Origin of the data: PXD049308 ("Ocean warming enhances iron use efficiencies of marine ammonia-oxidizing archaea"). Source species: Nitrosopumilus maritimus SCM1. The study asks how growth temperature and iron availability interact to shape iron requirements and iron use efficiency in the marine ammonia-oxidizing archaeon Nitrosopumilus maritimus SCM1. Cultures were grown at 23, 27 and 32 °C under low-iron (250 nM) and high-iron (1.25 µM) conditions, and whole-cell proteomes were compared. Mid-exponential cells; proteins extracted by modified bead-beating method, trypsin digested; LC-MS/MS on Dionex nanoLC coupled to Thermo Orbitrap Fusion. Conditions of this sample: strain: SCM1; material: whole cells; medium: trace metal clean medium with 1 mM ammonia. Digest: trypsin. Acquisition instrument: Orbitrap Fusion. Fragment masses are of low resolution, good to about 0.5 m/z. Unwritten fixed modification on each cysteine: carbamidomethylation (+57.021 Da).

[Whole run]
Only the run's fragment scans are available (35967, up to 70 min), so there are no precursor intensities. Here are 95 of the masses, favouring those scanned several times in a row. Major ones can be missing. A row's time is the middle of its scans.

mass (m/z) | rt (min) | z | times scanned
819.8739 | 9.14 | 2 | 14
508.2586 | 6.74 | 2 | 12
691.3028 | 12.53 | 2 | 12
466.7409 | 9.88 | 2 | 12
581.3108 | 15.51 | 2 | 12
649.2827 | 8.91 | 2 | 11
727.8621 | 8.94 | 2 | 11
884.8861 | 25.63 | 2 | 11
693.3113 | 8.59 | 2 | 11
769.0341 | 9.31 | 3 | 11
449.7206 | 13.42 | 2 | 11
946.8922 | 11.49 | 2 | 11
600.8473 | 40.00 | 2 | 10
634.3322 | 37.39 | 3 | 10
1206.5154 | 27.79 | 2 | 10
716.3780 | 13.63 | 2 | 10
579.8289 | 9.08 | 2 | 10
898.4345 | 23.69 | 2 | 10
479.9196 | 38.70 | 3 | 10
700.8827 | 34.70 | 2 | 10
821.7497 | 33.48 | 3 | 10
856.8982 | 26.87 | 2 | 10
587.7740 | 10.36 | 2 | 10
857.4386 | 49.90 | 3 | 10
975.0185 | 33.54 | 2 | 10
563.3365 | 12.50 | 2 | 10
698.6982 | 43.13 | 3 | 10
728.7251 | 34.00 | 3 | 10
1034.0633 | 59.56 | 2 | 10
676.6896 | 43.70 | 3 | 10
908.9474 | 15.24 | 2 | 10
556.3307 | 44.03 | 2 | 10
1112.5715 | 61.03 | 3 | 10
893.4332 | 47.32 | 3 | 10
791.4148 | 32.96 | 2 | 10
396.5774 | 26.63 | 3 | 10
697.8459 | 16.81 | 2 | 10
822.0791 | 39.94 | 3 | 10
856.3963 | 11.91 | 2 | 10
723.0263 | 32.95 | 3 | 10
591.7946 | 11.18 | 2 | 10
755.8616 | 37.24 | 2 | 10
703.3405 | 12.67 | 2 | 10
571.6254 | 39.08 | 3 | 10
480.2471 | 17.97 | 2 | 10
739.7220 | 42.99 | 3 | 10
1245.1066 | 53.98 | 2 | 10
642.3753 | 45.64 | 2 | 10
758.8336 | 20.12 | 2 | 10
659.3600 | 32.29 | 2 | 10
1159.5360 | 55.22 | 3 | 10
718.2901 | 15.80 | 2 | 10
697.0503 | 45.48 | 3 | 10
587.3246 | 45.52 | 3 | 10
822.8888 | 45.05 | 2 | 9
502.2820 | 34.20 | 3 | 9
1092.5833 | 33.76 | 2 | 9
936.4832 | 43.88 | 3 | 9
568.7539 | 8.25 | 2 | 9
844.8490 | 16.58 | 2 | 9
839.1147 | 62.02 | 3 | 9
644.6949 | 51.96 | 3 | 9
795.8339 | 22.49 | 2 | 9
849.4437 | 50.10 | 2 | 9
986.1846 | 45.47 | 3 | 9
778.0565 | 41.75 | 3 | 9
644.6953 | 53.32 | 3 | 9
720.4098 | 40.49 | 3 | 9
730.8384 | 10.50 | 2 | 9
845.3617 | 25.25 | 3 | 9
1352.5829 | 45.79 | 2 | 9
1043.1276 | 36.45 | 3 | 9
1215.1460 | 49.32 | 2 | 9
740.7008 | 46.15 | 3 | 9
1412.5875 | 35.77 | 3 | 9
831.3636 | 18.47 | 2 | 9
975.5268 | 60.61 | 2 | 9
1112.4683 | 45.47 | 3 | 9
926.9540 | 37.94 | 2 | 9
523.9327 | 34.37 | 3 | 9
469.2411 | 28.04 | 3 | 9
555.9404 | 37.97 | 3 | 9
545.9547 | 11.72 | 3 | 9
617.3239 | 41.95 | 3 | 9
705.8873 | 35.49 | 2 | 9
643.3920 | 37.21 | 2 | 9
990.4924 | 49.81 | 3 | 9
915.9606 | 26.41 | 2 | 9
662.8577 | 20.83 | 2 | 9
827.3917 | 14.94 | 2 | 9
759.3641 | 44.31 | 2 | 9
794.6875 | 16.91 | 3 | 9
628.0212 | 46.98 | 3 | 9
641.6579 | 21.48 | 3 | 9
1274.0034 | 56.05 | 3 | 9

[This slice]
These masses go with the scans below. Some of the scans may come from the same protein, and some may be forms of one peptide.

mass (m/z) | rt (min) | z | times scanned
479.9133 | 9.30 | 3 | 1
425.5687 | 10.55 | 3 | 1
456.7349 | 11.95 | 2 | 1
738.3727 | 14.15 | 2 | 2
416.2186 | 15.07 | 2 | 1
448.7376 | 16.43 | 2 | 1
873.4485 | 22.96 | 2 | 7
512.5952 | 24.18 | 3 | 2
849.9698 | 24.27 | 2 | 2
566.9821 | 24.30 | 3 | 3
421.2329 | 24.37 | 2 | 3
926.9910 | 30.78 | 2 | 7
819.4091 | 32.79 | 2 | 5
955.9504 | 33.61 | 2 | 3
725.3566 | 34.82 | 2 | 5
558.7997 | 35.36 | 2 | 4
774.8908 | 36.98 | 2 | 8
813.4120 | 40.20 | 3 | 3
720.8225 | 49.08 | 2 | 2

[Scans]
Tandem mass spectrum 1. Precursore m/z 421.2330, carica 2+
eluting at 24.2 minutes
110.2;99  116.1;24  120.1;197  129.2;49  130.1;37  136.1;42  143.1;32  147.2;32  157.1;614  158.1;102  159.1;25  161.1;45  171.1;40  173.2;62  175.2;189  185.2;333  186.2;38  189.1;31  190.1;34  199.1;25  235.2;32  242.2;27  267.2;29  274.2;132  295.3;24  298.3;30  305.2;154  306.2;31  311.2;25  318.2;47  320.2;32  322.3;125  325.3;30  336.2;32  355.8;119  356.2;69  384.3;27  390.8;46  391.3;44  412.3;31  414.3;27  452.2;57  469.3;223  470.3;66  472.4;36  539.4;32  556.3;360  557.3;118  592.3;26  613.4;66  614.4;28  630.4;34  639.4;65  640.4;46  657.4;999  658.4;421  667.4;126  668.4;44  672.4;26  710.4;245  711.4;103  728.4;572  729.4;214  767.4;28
Proposed peptides:
  LATSFFR 0.99
From: Sulfotransferase (Nmar_0166, A9A1U1)
Assignments:
- Imm-F, 120.1
- a2, 157.1
- y1, 175.2
- b2, 185.2
- y2-NH3, 305.2
- y2, 322.3
- y6-H2O++, 355.8
- y3, 469.3
- y3 M+1, 470.3
- y4-NH3, 539.4
- y4, 556.3
- y4 M+1, 557.3
- y5, 657.4
- y5 M+1, 658.4
- b6, 667.4
- b6 M+1, 668.4
- y6-H2O, 710.4
- y6, 728.4
- y6 M+1, 729.4

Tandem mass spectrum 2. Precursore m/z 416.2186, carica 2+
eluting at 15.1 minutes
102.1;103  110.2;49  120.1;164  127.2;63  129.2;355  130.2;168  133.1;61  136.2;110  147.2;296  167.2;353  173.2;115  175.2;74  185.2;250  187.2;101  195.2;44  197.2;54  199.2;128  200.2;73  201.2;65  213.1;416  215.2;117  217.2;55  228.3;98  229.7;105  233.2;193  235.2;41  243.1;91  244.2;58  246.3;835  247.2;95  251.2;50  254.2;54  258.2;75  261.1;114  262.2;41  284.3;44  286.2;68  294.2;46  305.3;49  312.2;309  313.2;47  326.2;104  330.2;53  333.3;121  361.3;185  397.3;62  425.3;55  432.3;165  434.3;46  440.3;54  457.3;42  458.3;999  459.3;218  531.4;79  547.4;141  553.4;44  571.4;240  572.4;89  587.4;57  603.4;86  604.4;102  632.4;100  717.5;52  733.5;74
Proposed peptides:
  EMLPDVK 0.99
From: Sulfotransferase (Nmar_0166, A9A1U1)
Assignments:
- a1, 102.1
- y1-H2O, 129.2
- y1, 147.2
- y2-H2O, 228.3
- y4++, 229.7
- a2, 233.2
- b2-H2O, 243.1
- y2, 246.3
- b2, 261.1
- y5++, 286.2
- y3, 361.3
- y4-H2O, 440.3
- y4, 458.3
- y4 M+1, 459.3
- y5-H2O, 553.4
- y5, 571.4
- y5 M+1, 572.4

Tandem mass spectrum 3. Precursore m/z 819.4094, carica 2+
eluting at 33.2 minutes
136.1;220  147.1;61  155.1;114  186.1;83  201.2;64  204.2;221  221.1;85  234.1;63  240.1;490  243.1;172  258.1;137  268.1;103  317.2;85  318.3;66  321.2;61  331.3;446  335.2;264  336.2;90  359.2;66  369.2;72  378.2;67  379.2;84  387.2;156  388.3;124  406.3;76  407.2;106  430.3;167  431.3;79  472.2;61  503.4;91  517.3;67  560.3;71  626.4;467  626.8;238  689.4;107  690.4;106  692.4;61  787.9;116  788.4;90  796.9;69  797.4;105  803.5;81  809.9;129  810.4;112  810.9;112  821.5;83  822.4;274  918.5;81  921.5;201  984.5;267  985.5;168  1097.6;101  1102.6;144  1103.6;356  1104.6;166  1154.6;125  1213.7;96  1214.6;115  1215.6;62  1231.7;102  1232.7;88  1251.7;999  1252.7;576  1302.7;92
Proposed peptides:
  GSLEPGIYEFDVPSK 0.99
From: Uncharacterized protein (Nmar_0335, A9A447)
Assignments:
- Imm-Y, 136.1
- y1, 147.1
- y2, 234.1
- b3-H2O, 240.1
- b3, 258.1
- y3, 331.3
- a4, 359.2
- b4-H2O, 369.2
- b4, 387.2
- y4, 430.3
- y11++, 626.4
- y6, 692.4
- precursor-H2O++, 810.4
- y7, 821.5
- a9, 918.5
- y8, 984.5
- y8 M+1, 985.5
- y9, 1097.6
- y10, 1154.6
- y11, 1251.7
- y11 M+1, 1252.7

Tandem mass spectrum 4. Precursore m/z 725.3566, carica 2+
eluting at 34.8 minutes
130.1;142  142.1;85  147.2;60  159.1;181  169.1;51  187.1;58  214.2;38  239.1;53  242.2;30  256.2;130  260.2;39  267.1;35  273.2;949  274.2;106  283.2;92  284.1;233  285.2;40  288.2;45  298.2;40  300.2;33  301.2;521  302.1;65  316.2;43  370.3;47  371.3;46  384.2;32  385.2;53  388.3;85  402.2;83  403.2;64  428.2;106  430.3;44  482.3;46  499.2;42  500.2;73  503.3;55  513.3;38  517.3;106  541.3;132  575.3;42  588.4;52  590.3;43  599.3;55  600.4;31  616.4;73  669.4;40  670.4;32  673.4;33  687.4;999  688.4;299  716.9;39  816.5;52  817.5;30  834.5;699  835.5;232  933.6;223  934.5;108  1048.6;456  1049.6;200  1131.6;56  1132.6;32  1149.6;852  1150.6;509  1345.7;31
Proposed peptides:
  NWTDVFPSDQIK 0.99
From: Sulfotransferase (Nmar_0166, A9A1U1)
Assignments:
- y1-NH3, 130.1
- y1, 147.2
- Imm-W, 159.1
- y2-H2O, 242.2
- y2, 260.2
- a2, 273.2
- b2-H2O, 283.2
- b2-NH3, 284.1
- b2, 301.2
- y3-H2O, 370.3
- b3-H2O, 384.2
- b3-NH3, 385.2
- y3, 388.3
- b3, 402.2
- b4-H2O, 499.2
- b4-NH3, 500.2
- y4, 503.3
- b4, 517.3
- y10++, 575.3
- a5, 588.4
- y5, 590.3
- b5-NH3, 599.3
- b5, 616.4
- y6-H2O, 669.4
- y6, 687.4
- y6 M+1, 688.4
- y7-H2O, 816.5
- y7, 834.5
- y7 M+1, 835.5
- y8, 933.6
- y8 M+1, 934.5
- y9, 1048.6
- y9 M+1, 1049.6
- y10-H2O, 1131.6
- y10, 1149.6
- y10 M+1, 1150.6

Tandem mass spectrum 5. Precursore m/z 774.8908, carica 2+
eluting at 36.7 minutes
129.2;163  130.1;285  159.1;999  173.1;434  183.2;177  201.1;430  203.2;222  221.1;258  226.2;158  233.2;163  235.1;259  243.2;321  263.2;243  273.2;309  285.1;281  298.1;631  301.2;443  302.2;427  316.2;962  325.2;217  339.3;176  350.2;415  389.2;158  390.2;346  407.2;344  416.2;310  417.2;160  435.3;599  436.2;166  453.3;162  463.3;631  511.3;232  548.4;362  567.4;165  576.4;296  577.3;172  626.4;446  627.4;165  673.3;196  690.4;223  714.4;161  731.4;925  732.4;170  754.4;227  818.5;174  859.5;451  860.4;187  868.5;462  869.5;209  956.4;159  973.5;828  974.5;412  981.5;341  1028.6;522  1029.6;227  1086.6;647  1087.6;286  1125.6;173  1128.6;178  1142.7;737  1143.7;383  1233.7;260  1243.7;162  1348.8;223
Proposed peptides:
  LSDFLNKPINWDS 0.99
From: Sulfotransferase (Nmar_0166, A9A1U1)
Assignments:
- Imm-W, 159.1
- a2, 173.1
- b2-H2O, 183.2
- b2, 201.1
- y2-H2O, 203.2
- y2, 221.1
- b3-H2O, 298.1
- b3, 316.2
- y3-H2O, 389.2
- y3, 407.2
- a4, 435.3
- b4, 463.3
- a5, 548.4
- b5, 576.4
- b6-NH3, 673.3
- b6, 690.4
- y6-NH3, 714.4
- y6, 731.4
- y6 M+1, 732.4
- b7, 818.5
- y7, 859.5
- y7 M+1, 860.4
- y8-NH3, 956.4
- y8, 973.5
- y8 M+1, 974.5
- b9, 1028.6
- b9 M+1, 1029.6
- y9, 1086.6
- y9 M+1, 1087.6
- b10-NH3, 1125.6
- b10, 1142.7
- b10 M+1, 1143.7
- y10, 1233.7
- y11, 1348.8

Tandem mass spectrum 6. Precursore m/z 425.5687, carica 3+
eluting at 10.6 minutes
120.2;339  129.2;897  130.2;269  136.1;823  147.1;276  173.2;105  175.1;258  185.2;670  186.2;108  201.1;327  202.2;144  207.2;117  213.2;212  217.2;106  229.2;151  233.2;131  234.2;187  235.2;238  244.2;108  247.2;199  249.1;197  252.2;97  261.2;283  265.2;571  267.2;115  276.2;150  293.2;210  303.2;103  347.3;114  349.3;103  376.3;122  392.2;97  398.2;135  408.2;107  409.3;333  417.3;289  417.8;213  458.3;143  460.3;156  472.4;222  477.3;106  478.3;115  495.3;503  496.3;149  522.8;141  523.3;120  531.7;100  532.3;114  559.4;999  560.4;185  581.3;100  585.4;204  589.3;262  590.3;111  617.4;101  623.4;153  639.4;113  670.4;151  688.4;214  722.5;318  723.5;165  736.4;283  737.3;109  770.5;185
Proposed peptides:
  LVEYFKPHNK 0.99
From: Sulfotransferase (Nmar_0166, A9A1U1)
Assignments:
- Imm-F, 120.2
- y1-H2O, 129.2
- Imm-Y, 136.1
- y1, 147.1
- a2, 185.2
- b2, 213.2
- y2, 261.2
- y3, 398.2
- y4-H2O or a4, 477.3
- y4, 495.3
- y4 M+1, 496.3
- y8++, 531.7
- y9++, 581.3
- y5, 623.4
- y6, 770.5

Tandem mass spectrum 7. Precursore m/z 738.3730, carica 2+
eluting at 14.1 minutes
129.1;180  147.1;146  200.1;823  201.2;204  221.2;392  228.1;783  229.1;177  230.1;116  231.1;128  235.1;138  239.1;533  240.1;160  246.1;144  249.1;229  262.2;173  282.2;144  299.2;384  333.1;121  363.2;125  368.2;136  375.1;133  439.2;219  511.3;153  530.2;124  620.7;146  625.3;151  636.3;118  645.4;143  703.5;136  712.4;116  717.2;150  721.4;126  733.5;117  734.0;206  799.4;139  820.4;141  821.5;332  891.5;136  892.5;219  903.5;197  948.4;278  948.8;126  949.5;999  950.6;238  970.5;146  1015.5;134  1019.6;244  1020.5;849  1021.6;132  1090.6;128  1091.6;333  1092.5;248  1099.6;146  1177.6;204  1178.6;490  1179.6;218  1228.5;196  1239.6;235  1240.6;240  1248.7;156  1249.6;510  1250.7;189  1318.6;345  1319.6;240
Proposed peptides:
  NLASAAGASTEQIDK 0.99
From: 3-hydroxy-3-methylglutaryl coenzyme A reductase (Nmar_1560, A9A5X8)
Assignments:
- y1-H2O, 129.1
- y1, 147.1
- a2, 200.1
- b2, 228.1
- y2, 262.2
- b3-NH3, 282.2
- b3, 299.2
- b4-H2O, 368.2
- y3, 375.1
- b5-H2O, 439.2
- b6-NH3, 511.3
- y6, 733.5
- y7, 820.4
- y8, 891.5
- y9, 948.4
- y10, 1019.6
- y11, 1090.6
- y12, 1177.6
- y13, 1248.7

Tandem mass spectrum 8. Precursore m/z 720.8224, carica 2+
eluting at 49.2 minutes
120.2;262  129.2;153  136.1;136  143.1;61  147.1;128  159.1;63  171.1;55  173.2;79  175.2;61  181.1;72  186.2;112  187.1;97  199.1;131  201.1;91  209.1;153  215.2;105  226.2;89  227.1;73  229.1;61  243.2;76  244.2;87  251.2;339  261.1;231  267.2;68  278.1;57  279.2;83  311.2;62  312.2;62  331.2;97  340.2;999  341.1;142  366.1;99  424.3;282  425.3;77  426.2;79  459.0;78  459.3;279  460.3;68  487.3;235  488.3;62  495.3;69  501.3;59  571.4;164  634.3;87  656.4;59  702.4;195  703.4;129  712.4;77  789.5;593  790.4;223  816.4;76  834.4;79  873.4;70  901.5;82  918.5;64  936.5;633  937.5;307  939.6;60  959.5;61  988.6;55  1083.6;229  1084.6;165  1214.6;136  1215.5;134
Proposed peptides:
  EPMFFSMFYNK 0.99
From: Sulfotransferase (Nmar_0166, A9A1U1)
Assignments:
- Imm-F, 120.2
- y1-H2O, 129.2
- Imm-Y, 136.1
- y1, 147.1
- a2, 199.1
- b2-H2O, 209.1
- b2, 227.1
- y2-H2O, 243.2
- y2-NH3, 244.2
- y2, 261.1
- b3-H2O, 340.2
- y3, 424.3
- y3 M+1, 425.3
- b4-H2O, 487.3
- y4, 571.4
- b5-H2O, 634.3
- y10++, 656.4
- y5, 702.4
- y6, 789.5
- y6 M+1, 790.4
- y7-H2O, 918.5
- y7, 936.5
- y7 M+1, 937.5
- y8, 1083.6
- y8 M+1, 1084.6
- y9, 1214.6

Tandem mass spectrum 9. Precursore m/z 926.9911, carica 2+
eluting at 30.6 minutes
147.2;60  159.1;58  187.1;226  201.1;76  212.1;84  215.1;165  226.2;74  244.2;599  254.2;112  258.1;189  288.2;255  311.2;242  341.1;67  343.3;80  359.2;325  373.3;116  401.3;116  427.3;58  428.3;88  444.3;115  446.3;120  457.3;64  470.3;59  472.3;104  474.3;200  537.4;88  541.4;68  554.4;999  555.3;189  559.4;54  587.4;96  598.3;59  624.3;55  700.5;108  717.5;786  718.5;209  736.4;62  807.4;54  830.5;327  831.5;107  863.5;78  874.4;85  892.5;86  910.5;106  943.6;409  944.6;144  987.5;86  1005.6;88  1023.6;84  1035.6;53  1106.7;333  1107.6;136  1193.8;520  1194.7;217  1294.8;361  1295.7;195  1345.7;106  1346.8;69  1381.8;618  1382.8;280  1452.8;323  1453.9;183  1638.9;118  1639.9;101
Proposed peptides:
  ITGEASTSYLIYPNVPK 0.99
From: Sulfotransferase (Nmar_0166, A9A1U1)
Assignments:
- y1, 147.2
- a2, 187.1
- b2, 215.1
- y2-H2O, 226.2
- y2 or a3, 244.2
- b3-H2O, 254.2
- y3, 343.3
- a4, 373.3
- b4, 401.3
- a5, 444.3
- y4, 457.3
- b5, 472.3
- y5-NH3, 537.4
- b6-H2O, 541.4
- y5, 554.4
- y5 M+1, 555.3
- b6, 559.4
- y6-NH3, 700.5
- y6, 717.5
- y6 M+1, 718.5
- y7, 830.5
- y7 M+1, 831.5
- b9-H2O, 892.5
- b9, 910.5
- y8, 943.6
- y8 M+1, 944.6
- b10-H2O, 1005.6
- b10, 1023.6
- y9, 1106.7
- y9 M+1, 1107.6
- y10, 1193.8
- y10 M+1, 1194.7
- y11, 1294.8
- y11 M+1, 1295.7
- y12, 1381.8
- y12 M+1, 1382.8
- y13, 1452.8
- y13 M+1, 1453.9
- y15, 1638.9
- y15 M+1, 1639.9

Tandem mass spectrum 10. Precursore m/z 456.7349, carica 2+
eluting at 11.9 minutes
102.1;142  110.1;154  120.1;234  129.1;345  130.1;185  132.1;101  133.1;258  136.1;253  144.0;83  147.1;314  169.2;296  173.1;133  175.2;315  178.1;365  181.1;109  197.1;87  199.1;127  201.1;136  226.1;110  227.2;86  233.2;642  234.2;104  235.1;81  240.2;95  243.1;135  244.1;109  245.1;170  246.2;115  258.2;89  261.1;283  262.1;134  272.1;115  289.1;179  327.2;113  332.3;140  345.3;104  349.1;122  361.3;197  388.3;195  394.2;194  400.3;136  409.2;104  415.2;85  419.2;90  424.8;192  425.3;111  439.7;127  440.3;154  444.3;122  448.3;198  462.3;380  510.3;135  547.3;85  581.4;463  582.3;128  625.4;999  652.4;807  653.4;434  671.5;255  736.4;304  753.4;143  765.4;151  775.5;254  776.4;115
Proposed peptides:
  M(ox)LAATFSR 0.99
From: Sulfotransferase (Nmar_0166, A9A1U1)
Assignments:
- y1, 175.2
- a2, 233.2
- b2-H2O, 243.1
- y2-NH3, 245.1
- b2, 261.1
- b3, 332.3
- y3, 409.2
- y4, 510.3
- y5, 581.4
- y5 M+1, 582.3
- y6, 652.4
- y6 M+1, 653.4
- y7, 765.4

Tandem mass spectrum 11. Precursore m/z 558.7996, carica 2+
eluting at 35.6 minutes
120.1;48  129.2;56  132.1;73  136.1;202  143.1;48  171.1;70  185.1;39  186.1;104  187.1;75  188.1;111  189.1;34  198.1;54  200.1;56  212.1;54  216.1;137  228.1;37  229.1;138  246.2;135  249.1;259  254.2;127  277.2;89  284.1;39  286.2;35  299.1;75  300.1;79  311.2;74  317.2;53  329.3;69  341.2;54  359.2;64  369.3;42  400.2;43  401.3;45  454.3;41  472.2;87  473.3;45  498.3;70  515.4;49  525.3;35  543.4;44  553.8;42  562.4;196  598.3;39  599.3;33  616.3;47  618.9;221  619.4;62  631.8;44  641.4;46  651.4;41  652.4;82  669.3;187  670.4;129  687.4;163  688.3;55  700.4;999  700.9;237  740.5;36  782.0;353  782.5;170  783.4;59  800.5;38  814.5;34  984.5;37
Proposed peptides:
  NTIADTAIANL 0.99
From: Uncharacterized protein (Nmar_0335, A9A447)
Assignments:
- y1, 132.1
- a2, 188.1
- b2-H2O, 198.1
- b2, 216.1
- y2-H2O, 228.1
- y2-NH3, 229.1
- y2, 246.2
- y3-H2O, 299.1
- y3-NH3, 300.1
- b3-H2O, 311.2
- y3, 317.2
- b3, 329.3
- b4, 400.2
- b5-NH3, 498.3
- b5, 515.4
- b6-H2O, 598.3
- b6, 616.3
- b7-H2O, 669.3
- b7, 687.4
- b7 M+1, 688.3
- y7-NH3, 700.4
- b8-H2O, 782.5
- b8, 800.5
- y10-H2O, 984.5

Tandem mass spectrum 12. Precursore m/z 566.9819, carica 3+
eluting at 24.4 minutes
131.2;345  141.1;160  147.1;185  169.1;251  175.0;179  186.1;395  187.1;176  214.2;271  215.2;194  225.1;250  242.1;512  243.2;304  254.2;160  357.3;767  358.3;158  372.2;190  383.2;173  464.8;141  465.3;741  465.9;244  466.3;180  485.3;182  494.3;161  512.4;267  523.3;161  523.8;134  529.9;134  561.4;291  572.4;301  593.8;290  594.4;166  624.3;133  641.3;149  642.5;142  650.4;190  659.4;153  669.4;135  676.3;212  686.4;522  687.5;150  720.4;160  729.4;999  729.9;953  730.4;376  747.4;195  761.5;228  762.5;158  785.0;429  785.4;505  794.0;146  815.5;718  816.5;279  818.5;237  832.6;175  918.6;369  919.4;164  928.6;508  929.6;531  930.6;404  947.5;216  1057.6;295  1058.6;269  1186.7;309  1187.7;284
Proposed peptides:
  LQGTLEEIENSKPLK 0.99
From: Sulfotransferase (Nmar_0166, A9A1U1)
Assignments:
- y1, 147.1
- a2, 214.2
- b2-NH3, 225.1
- b2, 242.1
- y3, 357.3
- y3 M+1, 358.3
- a4, 372.2
- b4-NH3, 383.2
- y8++, 464.8
- y4, 485.3
- y5, 572.4
- y10++, 593.8
- b6-H2O, 624.3
- y11++, 650.4
- y6, 686.4
- y6 M+1, 687.5
- b13++ or y13-H2O++, 720.4
- y13++, 729.4
- y7, 815.5
- y7 M+1, 816.5
- y8, 928.6
- y9, 1057.6
- y10, 1186.7
- y10 M+1, 1187.7

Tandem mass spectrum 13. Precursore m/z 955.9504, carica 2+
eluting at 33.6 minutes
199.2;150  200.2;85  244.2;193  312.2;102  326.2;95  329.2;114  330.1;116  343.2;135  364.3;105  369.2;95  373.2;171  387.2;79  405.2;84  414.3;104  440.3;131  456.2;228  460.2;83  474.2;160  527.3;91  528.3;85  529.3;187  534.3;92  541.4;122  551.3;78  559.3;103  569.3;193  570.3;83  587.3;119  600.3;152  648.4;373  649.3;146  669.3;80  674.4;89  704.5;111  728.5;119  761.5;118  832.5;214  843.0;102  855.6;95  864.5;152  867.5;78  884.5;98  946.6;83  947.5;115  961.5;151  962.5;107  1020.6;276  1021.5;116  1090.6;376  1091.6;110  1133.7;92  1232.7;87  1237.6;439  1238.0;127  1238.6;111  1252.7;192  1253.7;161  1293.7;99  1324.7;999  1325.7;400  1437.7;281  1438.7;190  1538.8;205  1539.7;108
Proposed peptides:
  SGVETLSFEEAINEEEK 0.99
From: Sulfotransferase (Nmar_0166, A9A1U1)
Assignments:
- b3, 244.2
- b4, 373.2
- y3-H2O, 387.2
- y3, 405.2
- b5-H2O, 456.2
- b5, 474.2
- y4, 534.3
- a6, 559.3
- b6-H2O, 569.3
- b6-H2O M+1, 570.3
- b6, 587.3
- y5, 648.4
- y5 M+1, 649.3
- b7, 674.4
- y6, 761.5
- y7, 832.5
- y8, 961.5
- y8 M+1, 962.5
- y9, 1090.6
- y9 M+1, 1091.6
- y10, 1237.6
- y11, 1324.7
- y11 M+1, 1325.7
- y12, 1437.7
- y12 M+1, 1438.7
- y13, 1538.8
- y13 M+1, 1539.7

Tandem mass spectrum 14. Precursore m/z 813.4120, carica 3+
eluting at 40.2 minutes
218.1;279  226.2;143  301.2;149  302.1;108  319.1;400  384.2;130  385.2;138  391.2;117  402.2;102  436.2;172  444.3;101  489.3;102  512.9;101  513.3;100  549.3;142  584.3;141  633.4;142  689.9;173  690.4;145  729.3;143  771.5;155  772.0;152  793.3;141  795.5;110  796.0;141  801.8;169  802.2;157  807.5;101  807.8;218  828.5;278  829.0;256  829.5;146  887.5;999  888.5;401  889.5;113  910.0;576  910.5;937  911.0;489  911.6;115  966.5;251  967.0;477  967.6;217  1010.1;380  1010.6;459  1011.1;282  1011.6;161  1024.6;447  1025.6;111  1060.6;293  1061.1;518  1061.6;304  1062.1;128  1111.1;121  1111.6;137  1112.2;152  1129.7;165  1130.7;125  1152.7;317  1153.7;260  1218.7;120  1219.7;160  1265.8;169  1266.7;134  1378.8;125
Proposed peptides:
  CGTTSLYNYLIQHPQILSSSR 0.99
From: Sulfotransferase (Nmar_0166, A9A1U1)
Assignments:
- b2, 218.1
- b3-H2O, 301.2
- b3, 319.1
- y10+++, 385.2
- b4-H2O, 402.2
- y4, 436.2
- y8++, 444.3
- b5-H2O, 489.3
- y9++, 512.9
- y5, 549.3
- y11++, 633.4
- y12++, 689.9
- y13++, 771.5
- precursor-H2O+++, 807.8
- y14++, 828.5
- y8, 887.5
- y8 M+1, 888.5
- y15++, 910.0
- y16++, 967.0
- y17++, 1010.1
- y9, 1024.6
- y9 M+1, 1025.6
- y18++ or b9, 1060.6
- y19++, 1111.1
- y10, 1152.7
- y10 M+1, 1153.7
- y11, 1265.8
- y11 M+1, 1266.7
- y12, 1378.8

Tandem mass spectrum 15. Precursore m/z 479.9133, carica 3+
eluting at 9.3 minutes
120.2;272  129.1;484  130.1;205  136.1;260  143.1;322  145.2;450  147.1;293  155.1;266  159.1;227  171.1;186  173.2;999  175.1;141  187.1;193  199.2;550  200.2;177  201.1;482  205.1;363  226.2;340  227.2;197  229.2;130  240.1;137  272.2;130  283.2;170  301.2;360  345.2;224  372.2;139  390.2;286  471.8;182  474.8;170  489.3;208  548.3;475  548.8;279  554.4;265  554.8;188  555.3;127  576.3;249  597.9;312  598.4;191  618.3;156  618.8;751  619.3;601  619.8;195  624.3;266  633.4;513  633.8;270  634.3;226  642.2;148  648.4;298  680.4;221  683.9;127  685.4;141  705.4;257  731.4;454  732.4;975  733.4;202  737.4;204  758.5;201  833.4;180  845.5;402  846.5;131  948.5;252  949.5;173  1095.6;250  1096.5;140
Proposed peptides:
  ATAVFDKESVGGEK 0.99
From: 3-hydroxy-3-methylglutaryl coenzyme A reductase (Nmar_1560, A9A5X8)
Assignments:
- Imm-F, 120.2
- y1-H2O, 129.1
- a2, 145.2
- y1, 147.1
- b2-H2O, 155.1
- b2, 173.2
- b3-H2O, 226.2
- y4-H2O, 372.2
- y4, 390.2
- y9++, 474.8
- y5, 489.3
- y10++, 548.3
- y6, 576.3
- y11++, 597.9
- y12++, 633.4
- y13++, 683.9
- y7, 705.4
- y8, 833.4
- y9, 948.5
- y10, 1095.6
- y10 M+1, 1096.5

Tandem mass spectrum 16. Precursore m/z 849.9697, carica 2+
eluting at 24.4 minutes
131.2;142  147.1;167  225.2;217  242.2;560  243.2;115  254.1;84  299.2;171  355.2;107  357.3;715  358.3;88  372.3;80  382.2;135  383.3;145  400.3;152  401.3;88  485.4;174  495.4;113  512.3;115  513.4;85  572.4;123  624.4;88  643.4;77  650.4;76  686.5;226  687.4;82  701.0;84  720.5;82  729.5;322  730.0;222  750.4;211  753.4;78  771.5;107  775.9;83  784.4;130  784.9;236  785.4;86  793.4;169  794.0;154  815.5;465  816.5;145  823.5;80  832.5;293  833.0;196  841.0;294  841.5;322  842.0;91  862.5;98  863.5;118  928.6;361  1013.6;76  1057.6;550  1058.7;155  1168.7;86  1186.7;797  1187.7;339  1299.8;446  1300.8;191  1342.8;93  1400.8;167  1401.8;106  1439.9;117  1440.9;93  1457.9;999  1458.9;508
The same neutral mass as scan 12, in a different charge state and at about the same time. The peaks in common include that scan's y5, y6, y7, y8, y9, y10, y11++ and y13++.
Proposed peptides:
  LQGTLEEIENSKPLK 0.99
From: Sulfotransferase (Nmar_0166, A9A1U1)
Assignments:
- y1, 147.1
- b2-NH3, 225.2
- b2, 242.2
- b3, 299.2
- y3, 357.3
- y3 M+1, 358.3
- a4, 372.3
- b4-H2O, 382.2
- b4-NH3, 383.3
- b4, 400.3
- y4, 485.4
- b5-H2O, 495.4
- b5, 513.4
- y5, 572.4
- b6-H2O, 624.4
- y11++, 650.4
- y6, 686.5
- y6 M+1, 687.4
- y12++, 701.0
- b13++ or y13-H2O++, 720.5
- y13++, 729.5
- b7-H2O, 753.4
- b7, 771.5
- y14++, 793.4
- y7, 815.5
- y7 M+1, 816.5
- precursor-H2O++, 841.0
- y8, 928.6
- b9, 1013.6
- y9, 1057.6
- y9 M+1, 1058.7
- y10-H2O, 1168.7
- y10, 1186.7
- y10 M+1, 1187.7
- y11, 1299.8
- y11 M+1, 1300.8
- b12, 1342.8
- y12, 1400.8
- y12 M+1, 1401.8
- b13, 1439.9
- y13, 1457.9
- y13 M+1, 1458.9

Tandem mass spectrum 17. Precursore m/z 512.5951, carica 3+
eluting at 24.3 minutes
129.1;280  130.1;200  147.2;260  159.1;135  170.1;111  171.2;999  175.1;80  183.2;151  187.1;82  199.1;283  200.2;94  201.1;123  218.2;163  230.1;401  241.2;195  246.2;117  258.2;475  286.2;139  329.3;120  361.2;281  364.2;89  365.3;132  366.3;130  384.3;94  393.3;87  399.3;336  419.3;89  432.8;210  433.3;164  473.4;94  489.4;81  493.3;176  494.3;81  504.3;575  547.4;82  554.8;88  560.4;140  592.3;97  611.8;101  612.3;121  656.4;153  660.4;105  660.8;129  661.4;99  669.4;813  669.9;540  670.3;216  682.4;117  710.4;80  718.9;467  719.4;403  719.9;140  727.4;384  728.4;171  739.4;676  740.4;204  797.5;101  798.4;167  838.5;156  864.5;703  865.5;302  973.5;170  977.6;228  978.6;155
Proposed peptides:
  VVDNMIHAYQFAK 0.99
From: 3-hydroxy-3-methylglutaryl coenzyme A reductase (Nmar_1560, A9A5X8)
Assignments:
- y1-H2O, 129.1
- y1, 147.2
- a2, 171.2
- y3++, 183.2
- b2, 199.1
- y2-NH3, 201.1
- y2, 218.2
- a3, 286.2
- y6++, 364.2
- y3, 365.3
- y7++, 432.8
- y8++, 489.4
- y4, 493.3
- y9++, 554.8
- y10++, 611.8
- y5, 656.4
- y11++, 669.4
- y12++, 718.9
- y6, 727.4
- y6 M+1, 728.4
- y7, 864.5
- y7 M+1, 865.5
- y8, 977.6
- y8 M+1, 978.6

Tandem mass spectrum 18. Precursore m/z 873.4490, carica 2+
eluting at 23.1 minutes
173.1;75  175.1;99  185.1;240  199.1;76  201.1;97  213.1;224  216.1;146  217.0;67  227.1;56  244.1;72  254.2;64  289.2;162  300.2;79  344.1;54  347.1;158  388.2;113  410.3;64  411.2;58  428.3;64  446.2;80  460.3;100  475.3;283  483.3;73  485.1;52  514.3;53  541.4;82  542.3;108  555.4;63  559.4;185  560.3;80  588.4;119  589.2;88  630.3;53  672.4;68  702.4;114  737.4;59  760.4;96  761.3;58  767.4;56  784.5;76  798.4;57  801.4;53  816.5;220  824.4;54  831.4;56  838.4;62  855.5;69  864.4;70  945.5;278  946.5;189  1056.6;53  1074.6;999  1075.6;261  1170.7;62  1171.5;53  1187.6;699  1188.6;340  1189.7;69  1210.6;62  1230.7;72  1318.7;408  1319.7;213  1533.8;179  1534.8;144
Proposed peptides:
  IVSQMIEENNISVNR 0.99
From: 3-hydroxy-3-methylglutaryl coenzyme A reductase (Nmar_1560, A9A5X8)
Assignments:
- y1, 175.1
- a2, 185.1
- b2, 213.1
- y2, 289.2
- b3, 300.2
- y3, 388.2
- b4-H2O, 410.3
- b4, 428.3
- y4, 475.3
- b5-H2O, 541.4
- b5-NH3, 542.3
- b5, 559.4
- b5 M+1, 560.3
- y5, 588.4
- b6, 672.4
- y6, 702.4
- y13++, 767.4
- b7-NH3, 784.5
- y7-H2O, 798.4
- b7, 801.4
- y7, 816.5
- precursor-H2O++, 864.4
- y8, 945.5
- y8 M+1, 946.5
- y9-H2O, 1056.6
- y9, 1074.6
- y9 M+1, 1075.6
- y10-NH3, 1170.7
- y10-NH3 M+1, 1171.5
- y10, 1187.6
- y10 M+1, 1188.6
- y11, 1318.7
- y11 M+1, 1319.7
- y13, 1533.8
- y13 M+1, 1534.8

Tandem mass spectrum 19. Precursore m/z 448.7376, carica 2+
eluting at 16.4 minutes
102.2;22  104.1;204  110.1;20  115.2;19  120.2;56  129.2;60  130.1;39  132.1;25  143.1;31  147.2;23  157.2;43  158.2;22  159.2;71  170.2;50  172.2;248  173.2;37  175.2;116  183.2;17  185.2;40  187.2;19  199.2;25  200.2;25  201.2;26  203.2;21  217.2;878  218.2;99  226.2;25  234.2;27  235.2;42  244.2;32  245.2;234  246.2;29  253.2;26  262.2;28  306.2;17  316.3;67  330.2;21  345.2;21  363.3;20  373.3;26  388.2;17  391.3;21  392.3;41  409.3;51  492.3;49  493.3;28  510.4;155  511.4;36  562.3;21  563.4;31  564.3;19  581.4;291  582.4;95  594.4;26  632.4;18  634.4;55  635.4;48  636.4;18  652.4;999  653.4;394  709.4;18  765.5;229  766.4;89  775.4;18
Relative to scan 10, this peptide measures about 15.99 Da lighter. Shared peaks include that scan's y1, y3, y4, y5, y6 and y7. Shifted by that mass: that scan's b2 to 245.2, b3 to 316.3.
Proposed peptides:
  MLAATFSR 0.99
From: Sulfotransferase (Nmar_0166, A9A1U1)
Assignments:
- Imm-F, 120.2
- y1-H2O, 157.2
- y1, 175.2
- a2, 217.2
- y2-H2O, 244.2
- b2, 245.2
- y2, 262.2
- b3, 316.3
- y3-H2O, 391.3
- y3-NH3, 392.3
- y3, 409.3
- y4-H2O, 492.3
- y4, 510.4
- y4 M+1, 511.4
- y5-H2O, 563.4
- y5, 581.4
- y5 M+1, 582.4
- y6-H2O, 634.4
- y6, 652.4
- y6 M+1, 653.4
- y7, 765.5
- y7 M+1, 766.4

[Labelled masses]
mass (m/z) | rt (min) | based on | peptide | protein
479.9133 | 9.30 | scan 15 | ATAVFDKESVGGEK | 3-hydroxy-3-methylglutaryl coenzyme A reductase (A9A5X8)
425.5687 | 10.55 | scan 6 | LVEYFKPHNK | Sulfotransferase (A9A1U1)
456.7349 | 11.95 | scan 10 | M(ox)LAATFSR | Sulfotransferase (A9A1U1)
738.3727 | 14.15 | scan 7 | NLASAAGASTEQIDK | 3-hydroxy-3-methylglutaryl coenzyme A reductase (A9A5X8)
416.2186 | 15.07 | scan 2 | EMLPDVK | Sulfotransferase (A9A1U1)
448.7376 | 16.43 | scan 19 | MLAATFSR | Sulfotransferase (A9A1U1)
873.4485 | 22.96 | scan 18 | IVSQMIEENNISVNR | 3-hydroxy-3-methylglutaryl coenzyme A reductase (A9A5X8)
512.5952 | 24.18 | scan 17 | VVDNMIHAYQFAK | 3-hydroxy-3-methylglutaryl coenzyme A reductase (A9A5X8)
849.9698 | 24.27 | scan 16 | LQGTLEEIENSKPLK | Sulfotransferase (A9A1U1)
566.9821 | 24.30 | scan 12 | LQGTLEEIENSKPLK | Sulfotransferase (A9A1U1)
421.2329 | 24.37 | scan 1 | LATSFFR | Sulfotransferase (A9A1U1)
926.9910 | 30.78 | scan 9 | ITGEASTSYLIYPNVPK | Sulfotransferase (A9A1U1)
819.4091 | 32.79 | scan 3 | GSLEPGIYEFDVPSK | Uncharacterized protein (A9A447)
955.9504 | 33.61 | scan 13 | SGVETLSFEEAINEEEK | Sulfotransferase (A9A1U1)
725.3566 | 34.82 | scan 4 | NWTDVFPSDQIK | Sulfotransferase (A9A1U1)
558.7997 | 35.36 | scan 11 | NTIADTAIANL | Uncharacterized protein (A9A447)
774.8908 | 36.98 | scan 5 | LSDFLNKPINWDS | Sulfotransferase (A9A1U1)
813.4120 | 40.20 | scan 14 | CGTTSLYNYLIQHPQILSSSR | Sulfotransferase (A9A1U1)
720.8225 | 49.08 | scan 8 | EPMFFSMFYNK | Sulfotransferase (A9A1U1)

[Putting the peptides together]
- Scans 1, 2, 4, 5, 6, 8, 9, 10, 12, 13, 14, 16 and 19: 11 peptides of Sulfotransferase (Nmar_0166, A9A1U1). These scans cover residues 1-8, 20-26, 39-59, 61-71, 90-106, 110-116, 138-154, 156-170, 203-214, 272-281 and 283-295 of its 295 residues.
- Scans 3 and 11: 2 peptides of Uncharacterized protein (Nmar_0335, A9A447). These scans cover residues 59-73 and 97-107 of its 107 residues.
- Scans 7, 15, 17 and 18: 4 peptides of 3-hydroxy-3-methylglutaryl coenzyme A reductase (Nmar_1560, A9A5X8). These scans cover residues 223-249 and 381-410 of its 418 residues.